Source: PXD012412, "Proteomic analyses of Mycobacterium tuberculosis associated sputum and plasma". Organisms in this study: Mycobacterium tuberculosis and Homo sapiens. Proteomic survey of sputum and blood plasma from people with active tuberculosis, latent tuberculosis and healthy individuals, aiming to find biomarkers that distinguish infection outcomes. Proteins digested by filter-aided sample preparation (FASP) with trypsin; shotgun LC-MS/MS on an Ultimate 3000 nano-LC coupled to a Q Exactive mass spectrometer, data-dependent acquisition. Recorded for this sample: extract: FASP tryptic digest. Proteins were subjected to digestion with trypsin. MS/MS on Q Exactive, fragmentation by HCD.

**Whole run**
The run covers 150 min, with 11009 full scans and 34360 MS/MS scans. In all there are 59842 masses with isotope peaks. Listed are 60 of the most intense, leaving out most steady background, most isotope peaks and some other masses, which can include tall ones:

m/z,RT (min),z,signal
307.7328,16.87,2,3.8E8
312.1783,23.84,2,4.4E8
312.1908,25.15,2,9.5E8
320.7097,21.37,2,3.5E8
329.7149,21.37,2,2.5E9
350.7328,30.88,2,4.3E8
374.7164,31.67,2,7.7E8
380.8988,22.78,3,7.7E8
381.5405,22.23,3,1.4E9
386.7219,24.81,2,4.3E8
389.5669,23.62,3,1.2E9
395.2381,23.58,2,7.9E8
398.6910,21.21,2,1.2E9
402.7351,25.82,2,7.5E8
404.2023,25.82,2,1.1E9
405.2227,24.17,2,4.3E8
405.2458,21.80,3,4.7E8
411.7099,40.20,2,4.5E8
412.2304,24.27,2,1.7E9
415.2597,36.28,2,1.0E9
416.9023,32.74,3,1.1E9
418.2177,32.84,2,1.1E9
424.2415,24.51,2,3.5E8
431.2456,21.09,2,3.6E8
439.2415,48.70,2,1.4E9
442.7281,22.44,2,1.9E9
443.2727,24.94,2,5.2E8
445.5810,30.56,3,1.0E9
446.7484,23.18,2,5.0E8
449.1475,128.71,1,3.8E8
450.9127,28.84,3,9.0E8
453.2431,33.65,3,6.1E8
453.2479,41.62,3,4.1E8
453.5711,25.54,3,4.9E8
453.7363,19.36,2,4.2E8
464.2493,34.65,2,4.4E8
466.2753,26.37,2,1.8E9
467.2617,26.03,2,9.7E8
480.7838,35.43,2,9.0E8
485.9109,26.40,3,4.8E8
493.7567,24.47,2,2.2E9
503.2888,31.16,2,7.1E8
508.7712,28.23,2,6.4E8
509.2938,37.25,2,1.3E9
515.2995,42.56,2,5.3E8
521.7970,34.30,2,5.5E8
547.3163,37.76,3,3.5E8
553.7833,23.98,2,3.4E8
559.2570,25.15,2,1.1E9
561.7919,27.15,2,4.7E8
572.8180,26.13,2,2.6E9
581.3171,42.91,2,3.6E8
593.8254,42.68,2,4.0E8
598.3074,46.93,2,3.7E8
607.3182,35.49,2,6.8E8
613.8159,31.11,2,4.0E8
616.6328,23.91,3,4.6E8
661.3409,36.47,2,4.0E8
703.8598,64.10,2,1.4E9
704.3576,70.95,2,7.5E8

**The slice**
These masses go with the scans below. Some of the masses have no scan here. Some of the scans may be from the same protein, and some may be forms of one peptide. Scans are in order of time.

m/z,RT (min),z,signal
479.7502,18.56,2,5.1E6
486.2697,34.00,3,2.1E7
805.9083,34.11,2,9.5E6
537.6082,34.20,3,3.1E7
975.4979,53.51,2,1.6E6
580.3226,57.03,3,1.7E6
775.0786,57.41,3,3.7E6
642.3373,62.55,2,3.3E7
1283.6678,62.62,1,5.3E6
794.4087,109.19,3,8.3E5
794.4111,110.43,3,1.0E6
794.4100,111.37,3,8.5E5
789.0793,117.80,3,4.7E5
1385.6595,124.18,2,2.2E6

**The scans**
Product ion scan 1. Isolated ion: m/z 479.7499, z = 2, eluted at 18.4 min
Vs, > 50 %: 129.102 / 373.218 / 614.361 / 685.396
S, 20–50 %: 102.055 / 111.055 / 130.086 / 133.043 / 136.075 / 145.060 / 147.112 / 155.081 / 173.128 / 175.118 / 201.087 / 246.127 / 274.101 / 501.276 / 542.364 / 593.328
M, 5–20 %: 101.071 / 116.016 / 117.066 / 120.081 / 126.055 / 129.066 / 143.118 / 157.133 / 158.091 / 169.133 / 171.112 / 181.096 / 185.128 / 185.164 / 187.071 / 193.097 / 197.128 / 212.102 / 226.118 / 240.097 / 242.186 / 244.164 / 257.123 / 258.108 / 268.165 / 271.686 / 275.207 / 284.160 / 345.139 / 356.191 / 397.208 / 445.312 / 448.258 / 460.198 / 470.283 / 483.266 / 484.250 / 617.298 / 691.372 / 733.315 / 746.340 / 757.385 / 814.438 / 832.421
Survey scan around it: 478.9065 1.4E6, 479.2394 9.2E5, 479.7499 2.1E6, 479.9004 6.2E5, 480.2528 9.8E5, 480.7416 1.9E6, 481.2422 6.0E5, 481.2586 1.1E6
Hits:
1. SGEALQPTR: firm, 99%
Fragment assignments: y1 175.118; y3 373.218; y4 501.276; y5 614.361; y6 685.396; y7 814.438; b2 145.060; b3 274.101; b4 345.139; y1-17 158.091; y3-17 356.191; y4-18 483.266; y4-17 484.250; a2 117.066; internal GEA-18 240.097; internal GEA 258.108; imm(Q) 101.071; imm(E) 102.055

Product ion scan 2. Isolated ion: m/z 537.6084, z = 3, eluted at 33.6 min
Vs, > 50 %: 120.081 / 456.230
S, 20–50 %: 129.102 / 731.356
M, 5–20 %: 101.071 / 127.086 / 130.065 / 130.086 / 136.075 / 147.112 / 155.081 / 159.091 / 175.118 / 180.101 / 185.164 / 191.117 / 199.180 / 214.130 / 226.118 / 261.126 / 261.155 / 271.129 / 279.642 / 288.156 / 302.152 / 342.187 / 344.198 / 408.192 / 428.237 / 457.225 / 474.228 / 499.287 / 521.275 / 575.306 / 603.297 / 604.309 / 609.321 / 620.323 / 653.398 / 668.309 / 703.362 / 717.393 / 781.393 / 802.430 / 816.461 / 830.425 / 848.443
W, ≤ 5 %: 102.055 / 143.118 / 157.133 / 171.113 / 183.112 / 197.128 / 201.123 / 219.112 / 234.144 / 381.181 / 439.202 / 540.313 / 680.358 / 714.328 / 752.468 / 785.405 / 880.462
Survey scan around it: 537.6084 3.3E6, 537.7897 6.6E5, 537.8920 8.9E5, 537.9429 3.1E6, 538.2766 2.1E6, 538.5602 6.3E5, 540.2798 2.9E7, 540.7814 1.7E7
Hits:
1. RGQNFQVLM(+15.99)IM(+15.99)NK: firm, 99%
Fragment assignments: y1 147.112; y2 261.155; y3 408.192; y4 521.275; y5 668.309; y6 781.393; y7 880.462; b2 214.130; b3 342.187; b4 456.230; b5 603.297; b5^2 302.152; b6 731.356; b7 830.425; y1-18 129.102; y1-17 130.086; y5-64 604.309; y6-64 717.393; y7-64 816.461; b4-17 439.202; b6-17 714.328; a4 428.237; a5 575.306; a6 703.362; a7 802.430; internal LM(+15.99) 261.126; imm(Q) 101.071; imm(F) 120.081

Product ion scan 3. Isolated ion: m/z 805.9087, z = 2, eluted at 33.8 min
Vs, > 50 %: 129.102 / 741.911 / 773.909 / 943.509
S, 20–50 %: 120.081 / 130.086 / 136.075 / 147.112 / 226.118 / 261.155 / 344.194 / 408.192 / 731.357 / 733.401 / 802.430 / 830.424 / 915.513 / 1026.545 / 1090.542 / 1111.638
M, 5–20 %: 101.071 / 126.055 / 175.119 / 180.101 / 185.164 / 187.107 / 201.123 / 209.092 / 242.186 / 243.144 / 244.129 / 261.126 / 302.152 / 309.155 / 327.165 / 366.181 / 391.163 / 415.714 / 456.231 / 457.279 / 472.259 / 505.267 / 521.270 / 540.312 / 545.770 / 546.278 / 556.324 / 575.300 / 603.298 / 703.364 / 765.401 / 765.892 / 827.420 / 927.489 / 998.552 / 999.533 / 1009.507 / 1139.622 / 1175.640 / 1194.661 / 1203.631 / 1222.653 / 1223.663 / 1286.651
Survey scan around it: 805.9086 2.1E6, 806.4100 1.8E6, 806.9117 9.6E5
Same neutral mass as scan 2, at another charge and at about the same time. Recurring here: that scan's b4, b5, b6, b7, y1, y2, y3 and y4.
Hits:
1. RGQNFQVLM(+15.99)IM(+15.99)NK: firm, 99%
Fragment assignments: y1 147.112; y2 261.155; y3 408.192; y4 521.270; b4 456.231; b5 603.298; b6 731.357; b6^2 366.181; b7 830.424; b7^2 415.714; b8 943.509; b8^2 472.259; b9 1090.542; b9^2 545.770; b10 1203.631; y1-18 129.102; y1-17 130.086; y2-18 243.144; y2-17 244.129; y3-64 344.194; y3-17 391.163; y4-64 457.279; b9-64 1026.545; b10-64 1139.622; a5 575.300; a6 703.364; a7 802.430; a8 915.513; a10 1175.640; prec-64^2 773.909; imm(Q) 101.071; imm(F) 120.081

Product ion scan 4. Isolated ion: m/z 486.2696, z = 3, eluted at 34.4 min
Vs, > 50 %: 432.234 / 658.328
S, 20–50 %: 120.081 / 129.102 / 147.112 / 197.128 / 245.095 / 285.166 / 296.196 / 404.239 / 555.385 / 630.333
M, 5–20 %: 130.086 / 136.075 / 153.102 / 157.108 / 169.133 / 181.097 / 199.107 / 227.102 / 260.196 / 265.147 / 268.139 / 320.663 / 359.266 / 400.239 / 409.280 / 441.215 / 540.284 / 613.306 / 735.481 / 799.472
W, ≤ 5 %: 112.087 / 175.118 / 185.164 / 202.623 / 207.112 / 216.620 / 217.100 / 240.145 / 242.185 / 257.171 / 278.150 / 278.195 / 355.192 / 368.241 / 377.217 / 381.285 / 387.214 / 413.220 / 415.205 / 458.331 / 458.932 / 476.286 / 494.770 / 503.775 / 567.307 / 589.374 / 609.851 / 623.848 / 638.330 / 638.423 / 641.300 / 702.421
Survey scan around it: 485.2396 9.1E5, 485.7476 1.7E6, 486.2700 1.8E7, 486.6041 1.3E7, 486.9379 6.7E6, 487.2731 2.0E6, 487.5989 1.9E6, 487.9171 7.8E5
Hits:
1. RQFPEPM(+15.99)PVVLK: firm, 98%
Fragment assignments: y1 147.112; y2 260.196; y3 359.266; y4 458.331; y5 555.385; y5^2 278.195; y6 702.421; y7 799.472; y7^2 400.239; b2 285.166; b3 432.234; b3^2 216.620; b4^2 265.147; b5 658.328; y1-18 129.102; y1-17 130.086; y2-18 242.185; y6-64 638.423; y7-64^2 368.241; b2-17 268.139; b3-17 415.205; b5-17 641.300; b5-18^2 320.663; a2 257.171; a3 404.239; a5 630.333; internal PV-28 169.133; internal PV 197.128; internal PE-28 199.107; internal PM(+15.99)-28 217.100; internal PE 227.102; internal PM(+15.99) 245.095; internal PVV 296.196; internal PVVL 409.280; internal PM(+15.99)PV 441.215; internal PM(+15.99)PVV 540.284; imm(R-17) 112.087; imm(F) 120.081

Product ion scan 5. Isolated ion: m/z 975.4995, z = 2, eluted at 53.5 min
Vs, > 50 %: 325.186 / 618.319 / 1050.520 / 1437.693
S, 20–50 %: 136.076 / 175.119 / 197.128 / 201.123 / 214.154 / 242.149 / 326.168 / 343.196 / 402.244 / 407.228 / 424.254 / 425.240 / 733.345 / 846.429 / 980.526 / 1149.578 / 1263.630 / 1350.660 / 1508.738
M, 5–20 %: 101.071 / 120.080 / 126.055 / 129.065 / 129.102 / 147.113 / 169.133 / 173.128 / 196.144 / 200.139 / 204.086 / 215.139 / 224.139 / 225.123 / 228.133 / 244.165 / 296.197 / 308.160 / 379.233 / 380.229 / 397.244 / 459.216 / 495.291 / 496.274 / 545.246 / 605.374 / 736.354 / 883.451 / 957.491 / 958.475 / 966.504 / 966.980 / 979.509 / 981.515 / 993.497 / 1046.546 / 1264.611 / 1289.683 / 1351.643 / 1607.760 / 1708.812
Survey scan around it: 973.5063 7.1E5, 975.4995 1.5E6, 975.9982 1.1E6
Hits:
1. QLTVASSNVGFIDTDQVR: firm, 99%
Fragment assignments: y1 175.119; y3 402.244; y5 618.319; y6 733.345; y7 846.429; y8 993.497; y9 1050.520; y10 1149.578; y11 1263.630; y12 1350.660; y13 1437.693; y14 1508.738; b2 242.149; b3 343.196; b10 957.491; b2-18 224.139; b2-17 225.123; b3-18 325.186; b3-17 326.168; b4-18 424.254; b4-17 425.240; b5-18 495.291; b5-17 496.274; b9-17 883.451; a1 101.071; a2 214.154; prec-17^2 966.980; internal TV-28 173.128; internal LT-18 197.128; internal QV-28 200.139; internal TV 201.123; internal LT 215.139; internal QV 228.133; imm(F) 120.080

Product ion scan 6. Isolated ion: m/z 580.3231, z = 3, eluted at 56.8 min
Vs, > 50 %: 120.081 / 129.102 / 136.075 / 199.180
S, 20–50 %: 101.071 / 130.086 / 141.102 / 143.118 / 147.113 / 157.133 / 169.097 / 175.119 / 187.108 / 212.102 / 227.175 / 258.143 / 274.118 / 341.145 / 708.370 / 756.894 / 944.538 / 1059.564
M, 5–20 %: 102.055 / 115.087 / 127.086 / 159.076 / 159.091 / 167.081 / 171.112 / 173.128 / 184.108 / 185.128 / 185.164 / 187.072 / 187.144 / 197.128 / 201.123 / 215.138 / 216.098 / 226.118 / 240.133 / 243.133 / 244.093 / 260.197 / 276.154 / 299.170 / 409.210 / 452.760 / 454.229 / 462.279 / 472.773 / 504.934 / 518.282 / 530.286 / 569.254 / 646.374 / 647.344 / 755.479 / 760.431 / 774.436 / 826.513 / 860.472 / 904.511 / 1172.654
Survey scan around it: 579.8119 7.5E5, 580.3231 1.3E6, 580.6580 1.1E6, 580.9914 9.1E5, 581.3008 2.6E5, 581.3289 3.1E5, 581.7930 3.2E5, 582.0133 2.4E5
Hits:
1. LLPNEIDGLQKLEEK: firm, 99%
Fragment assignments: y1 147.113; y2 276.154; y4 518.282; y5 646.374; y6 774.436; y8 944.538; y8^2 472.773; y9 1059.564; y9^2 530.286; y10 1172.654; y12^2 708.370; y13^2 756.894; y13^3 504.934; b2 227.175; y1-18 129.102; y1-17 130.086; y2-18 258.143; a2 199.180; internal GLQ 299.170; internal PNE 341.145; internal LPNE 454.229; internal PNEID 569.254; imm(Q) 101.071; imm(E) 102.055

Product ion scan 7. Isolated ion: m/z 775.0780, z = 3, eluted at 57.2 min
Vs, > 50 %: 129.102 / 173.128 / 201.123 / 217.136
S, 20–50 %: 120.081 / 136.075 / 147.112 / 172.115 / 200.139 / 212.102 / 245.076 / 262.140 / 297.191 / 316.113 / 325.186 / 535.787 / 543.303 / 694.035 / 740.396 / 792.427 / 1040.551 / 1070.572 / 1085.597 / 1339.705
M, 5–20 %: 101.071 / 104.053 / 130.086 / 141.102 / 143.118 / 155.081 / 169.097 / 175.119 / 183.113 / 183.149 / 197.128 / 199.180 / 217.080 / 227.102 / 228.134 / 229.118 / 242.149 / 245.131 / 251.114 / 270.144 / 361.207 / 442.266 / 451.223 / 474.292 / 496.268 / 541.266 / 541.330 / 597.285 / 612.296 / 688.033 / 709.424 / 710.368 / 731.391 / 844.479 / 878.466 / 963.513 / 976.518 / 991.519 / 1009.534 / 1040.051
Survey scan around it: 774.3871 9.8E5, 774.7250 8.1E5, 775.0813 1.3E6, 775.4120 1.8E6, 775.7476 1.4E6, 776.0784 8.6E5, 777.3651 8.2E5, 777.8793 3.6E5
Hits:
1. MIPGGLSEAKPATPEIQEIVDK: good, 90%
Fragment assignments: y1 147.112; y2 262.140; y3 361.207; y4 474.292; y6 731.391; y7 844.479; y9 1070.572; y9^2 535.787; y12 1339.705; y19^2 991.519; y20^2 1040.051; b2 245.131; y1-18 129.102; y1-17 130.086; a2 217.136; internal PGG 212.102; internal GGL 228.134; internal PAT 270.144; internal AKP 297.191; internal IPGG 325.186; internal PEIQE 597.285; internal PEIQEI 710.368; imm(Q) 101.071; imm(M) 104.053; y20^2 iso1 1040.551

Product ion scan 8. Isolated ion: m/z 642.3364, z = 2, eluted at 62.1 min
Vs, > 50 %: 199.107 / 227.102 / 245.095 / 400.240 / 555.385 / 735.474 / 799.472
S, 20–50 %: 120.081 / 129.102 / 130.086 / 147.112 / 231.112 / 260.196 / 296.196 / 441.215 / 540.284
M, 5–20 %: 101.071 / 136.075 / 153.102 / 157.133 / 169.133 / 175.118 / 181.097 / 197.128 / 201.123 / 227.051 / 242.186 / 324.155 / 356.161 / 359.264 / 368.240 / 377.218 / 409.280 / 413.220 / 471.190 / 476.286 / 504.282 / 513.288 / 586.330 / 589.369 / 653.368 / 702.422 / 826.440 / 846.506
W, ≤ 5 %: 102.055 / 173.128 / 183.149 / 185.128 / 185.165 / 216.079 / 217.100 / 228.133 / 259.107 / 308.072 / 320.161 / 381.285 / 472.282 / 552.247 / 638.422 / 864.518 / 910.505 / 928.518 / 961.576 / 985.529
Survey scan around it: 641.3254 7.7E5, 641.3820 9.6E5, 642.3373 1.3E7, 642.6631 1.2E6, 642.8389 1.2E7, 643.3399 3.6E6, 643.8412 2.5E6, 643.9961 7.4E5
Compared with scan 4, this peptide measures about 173.13 Da lighter. The peaks in common include that scan's y1, y2, y3, y5, y6, y7 and y7^2. Moved by the same mass: scan 4's b3 to 259.107 (b2 here).
Hits:
1. (-17.03)-QFPEPM(+15.99)PVVLK: firm, 99%
Fragment assignments: y1 147.112; y2 260.196; y3 359.264; y5 555.385; y6 702.422; y7 799.472; y7^2 400.240; y8 928.518; y9^2 513.288; b2 259.107; b3 356.161; y1-18 129.102; y1-17 130.086; y2-18 242.186; y6-64 638.422; y7-64 735.474; y7-64^2 368.240; y8-64 864.518; y8-18 910.505; y9-18^2 504.282; a2 231.112; internal PVV 296.196; internal PEP 324.155; internal PVVL 409.280; internal PM(+15.99)PV 441.215; internal PEPM(+15.99) 471.190; internal PM(+15.99)PVV 540.284; internal PM(+15.99)PVVL 653.368; imm(Q) 101.071; imm(E) 102.055; imm(F) 120.081

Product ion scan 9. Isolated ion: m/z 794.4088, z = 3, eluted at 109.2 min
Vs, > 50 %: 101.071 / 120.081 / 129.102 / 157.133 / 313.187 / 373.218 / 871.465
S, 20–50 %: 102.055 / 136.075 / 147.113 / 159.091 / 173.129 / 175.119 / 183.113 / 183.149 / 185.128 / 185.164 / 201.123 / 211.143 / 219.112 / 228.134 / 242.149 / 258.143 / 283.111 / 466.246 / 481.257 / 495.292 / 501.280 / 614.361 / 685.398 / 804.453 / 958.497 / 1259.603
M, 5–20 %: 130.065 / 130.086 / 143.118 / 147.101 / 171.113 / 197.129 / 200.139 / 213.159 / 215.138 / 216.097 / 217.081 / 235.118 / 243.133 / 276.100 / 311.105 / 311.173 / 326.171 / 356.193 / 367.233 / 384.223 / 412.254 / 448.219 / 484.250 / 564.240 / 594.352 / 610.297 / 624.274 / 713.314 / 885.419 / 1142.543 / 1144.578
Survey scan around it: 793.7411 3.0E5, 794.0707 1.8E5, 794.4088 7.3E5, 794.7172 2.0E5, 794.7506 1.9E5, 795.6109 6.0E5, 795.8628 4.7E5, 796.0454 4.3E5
Hits:
1. ALQVTVP(+15.99)HFLDWSGEALQPTR: tentative, 40%
2. ALQVTVPH(+15.99)FLDWSGEALQPTR: speculative, 30%
3. something unlisted: speculative, 30%
Fragment assignments for the first candidate: y1 175.119; y3 373.218; y4 501.280; y5 614.361; y6 685.398; y8 871.465; y9 958.497; y10 1144.578; y11 1259.603; y15^2 885.419; b2 185.128; b3 313.187; b4 412.254; y3-17 356.193; y4-17 484.250; b5-18 495.292; b6-18 594.352; a2 157.133; internal VT-28 173.129; internal VT-18 183.113; internal QV-28 200.139; internal VT 201.123; internal QV 228.134; internal LQ 242.149; imm(Q) 101.071; imm(E) 102.055; imm(F) 120.081; imm(W) 159.091

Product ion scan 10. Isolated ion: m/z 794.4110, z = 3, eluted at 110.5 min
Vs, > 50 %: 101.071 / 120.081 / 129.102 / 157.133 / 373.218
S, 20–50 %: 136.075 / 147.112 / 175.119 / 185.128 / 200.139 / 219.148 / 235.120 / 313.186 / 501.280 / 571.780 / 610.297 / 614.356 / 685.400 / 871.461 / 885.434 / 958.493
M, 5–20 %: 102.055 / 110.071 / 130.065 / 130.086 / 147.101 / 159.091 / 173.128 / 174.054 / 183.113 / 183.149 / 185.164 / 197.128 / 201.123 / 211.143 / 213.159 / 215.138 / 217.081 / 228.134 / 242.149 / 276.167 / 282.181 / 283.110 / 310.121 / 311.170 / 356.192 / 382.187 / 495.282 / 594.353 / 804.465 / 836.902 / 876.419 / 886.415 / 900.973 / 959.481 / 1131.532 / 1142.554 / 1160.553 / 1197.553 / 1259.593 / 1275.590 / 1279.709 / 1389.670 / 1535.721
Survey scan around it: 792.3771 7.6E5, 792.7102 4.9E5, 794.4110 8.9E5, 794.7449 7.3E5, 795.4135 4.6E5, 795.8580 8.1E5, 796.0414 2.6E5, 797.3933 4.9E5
Relative to scan 1, the neutral mass is about 1422.73 Da heavier. Shared peaks include scan 1's y1, y3, y4, y5 and y6.
Hits:
1. ALQVTVPHFLDW(+15.99)SGEALQPTR: good, 90%
Fragment assignments: y1 175.119; y2 276.167; y3 373.218; y4 501.280; y5 614.356; y6 685.400; y8 871.461; y9 958.493; y10 1160.553; y11 1275.590; y13 1535.721; y14^2 836.902; y15^2 885.434; b2 185.128; b3 313.186; y3-17 356.192; y10-18 1142.554; y10-18^2 571.780; y15-18^2 876.419; b6-18 594.353; a2 157.133; internal VT-28 173.128; internal VT-18 183.113; internal VP 197.128; internal QV-28 200.139; internal VT 201.123; internal QV 228.134; internal PH 235.120; internal LQ 242.149; internal PHF 382.187; internal PHFLD 610.297; imm(Q) 101.071; imm(E) 102.055; imm(H) 110.071; imm(F) 120.081; imm(W) 159.091

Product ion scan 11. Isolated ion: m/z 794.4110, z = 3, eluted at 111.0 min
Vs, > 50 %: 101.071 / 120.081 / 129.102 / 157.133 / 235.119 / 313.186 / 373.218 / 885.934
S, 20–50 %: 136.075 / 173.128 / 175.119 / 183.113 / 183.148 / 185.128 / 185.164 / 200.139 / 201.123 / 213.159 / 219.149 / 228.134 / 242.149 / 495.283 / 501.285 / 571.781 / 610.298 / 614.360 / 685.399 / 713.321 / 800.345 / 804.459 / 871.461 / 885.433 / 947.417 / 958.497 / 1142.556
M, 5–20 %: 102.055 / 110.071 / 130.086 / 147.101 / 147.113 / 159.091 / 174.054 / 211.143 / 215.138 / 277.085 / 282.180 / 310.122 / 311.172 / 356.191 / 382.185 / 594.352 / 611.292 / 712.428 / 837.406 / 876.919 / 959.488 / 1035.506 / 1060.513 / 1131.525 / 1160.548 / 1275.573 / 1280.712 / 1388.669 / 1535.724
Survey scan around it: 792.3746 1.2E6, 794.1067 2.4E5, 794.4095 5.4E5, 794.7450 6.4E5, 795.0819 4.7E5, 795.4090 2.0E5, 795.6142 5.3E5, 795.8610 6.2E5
Same precursor as scan 10. The peaks in common include scan 10's y5, y6, y8, y9, y10, y11, y13 and y15^2.
Hits:
1. ALQVTVPHFLDW(+15.99)SGEALQPTR: good, 90%
Fragment assignments: y1 175.119; y3 373.218; y4 501.285; y5 614.360; y6 685.399; y8 871.461; y9 958.497; y10 1160.548; y11 1275.573; y12 1388.669; y13 1535.724; y15^2 885.433; b2 185.128; b3 313.186; y3-17 356.191; y10-18 1142.556; y10-18^2 571.781; y15-17^2 876.919; b5-18 495.283; b6-18 594.352; a2 157.133; internal VT-28 173.128; internal VT-18 183.113; internal QV-28 200.139; internal VT 201.123; internal QV 228.134; internal PH 235.119; internal LQ 242.149; internal PHF 382.185; internal PHFLD 610.298; imm(Q) 101.071; imm(E) 102.055; imm(H) 110.071; imm(F) 120.081; imm(W) 159.091; y15^2 iso1 885.934

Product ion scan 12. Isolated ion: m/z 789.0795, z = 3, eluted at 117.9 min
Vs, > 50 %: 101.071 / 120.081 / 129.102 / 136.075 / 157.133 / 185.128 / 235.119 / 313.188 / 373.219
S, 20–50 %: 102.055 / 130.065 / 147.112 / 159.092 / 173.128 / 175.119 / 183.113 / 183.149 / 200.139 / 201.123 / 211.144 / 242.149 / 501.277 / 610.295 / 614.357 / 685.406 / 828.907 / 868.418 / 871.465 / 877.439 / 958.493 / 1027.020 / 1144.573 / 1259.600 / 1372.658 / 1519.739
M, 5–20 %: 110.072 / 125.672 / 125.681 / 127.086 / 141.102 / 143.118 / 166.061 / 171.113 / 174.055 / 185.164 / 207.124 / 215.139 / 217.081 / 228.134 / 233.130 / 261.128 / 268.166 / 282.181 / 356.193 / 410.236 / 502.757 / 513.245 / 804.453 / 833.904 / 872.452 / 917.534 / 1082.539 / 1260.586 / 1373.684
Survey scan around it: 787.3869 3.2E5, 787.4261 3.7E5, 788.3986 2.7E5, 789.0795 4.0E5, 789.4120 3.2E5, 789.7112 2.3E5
Against scan 10, this peptide measures about 15.99 Da lighter. Shared peaks include scan 10's b3, y1, y3, y4, y5, y6, y8 and y9. Moved by the same mass, divided by the ion's charge: that scan's y10 to 1144.573, y11 to 1259.600, y13 to 1519.739, y14^2 to 828.907, y15^2 to 877.439.
Hits:
1. ALQVTVPHFLDWSGEALQPTR: firm, 99%
Fragment assignments: y1 175.119; y3 373.219; y4 501.277; y5 614.357; y6 685.406; y8 871.465; y9 958.493; y10 1144.573; y11 1259.600; y13 1519.739; y14^2 828.907; y15^2 877.439; y18^2 1027.020; b2 185.128; b3 313.188; y3-17 356.193; y15-18^2 868.418; y19-17^2 1082.539; a2 157.133; internal VT-28 173.128; internal VT-18 183.113; internal QV-28 200.139; internal VT 201.123; internal PH-28 207.124; internal QV 228.134; internal PH 235.119; internal LQ 242.149; internal ALQP 410.236; internal HFLD 513.245; internal PHFLD 610.295; imm(Q) 101.071; imm(E) 102.055; imm(H) 110.072; imm(F) 120.081; imm(W) 159.092

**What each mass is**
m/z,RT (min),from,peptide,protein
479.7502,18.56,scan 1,SGEALQPTR,BPIFB2
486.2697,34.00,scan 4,RQFPEPM(+15.99)PVVLK,BPIFB2
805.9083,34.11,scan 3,RGQNFQVLM(+15.99)IM(+15.99)NK,TGM3
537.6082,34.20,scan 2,RGQNFQVLM(+15.99)IM(+15.99)NK,TGM3
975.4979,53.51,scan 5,QLTVASSNVGFIDTDQVR,BPIFB2
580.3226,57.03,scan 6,LLPNEIDGLQKLEEK,SERPINB3 (or a close relative)
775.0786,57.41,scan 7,MIPGGLSEAKPATPEIQEIVDK,CSTA
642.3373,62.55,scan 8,(-17.03)-QFPEPM(+15.99)PVVLK,BPIFB2
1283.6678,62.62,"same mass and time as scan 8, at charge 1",(-17.03)-QFPEPM(+15.99)PVVLK,BPIFB2
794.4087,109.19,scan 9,ALQVTVP(+15.99)HFLDWSGEALQPTR (only a guess),"BPIFB2, if the peptide is right"
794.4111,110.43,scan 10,ALQVTVPHFLDW(+15.99)SGEALQPTR,BPIFB2
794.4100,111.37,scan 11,ALQVTVPHFLDW(+15.99)SGEALQPTR,BPIFB2
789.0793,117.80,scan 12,ALQVTVPHFLDWSGEALQPTR,BPIFB2
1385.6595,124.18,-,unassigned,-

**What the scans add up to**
- Scans 1, 4, 5, 8, 10, 11 and 12: 5 peptides of BPI fold-containing family B member 2 (BPIFB2, Q8N4F0). These scans cover residues 48-68, 306-317 and 386-403 of its 458 residues. Scan 9 may belong here too.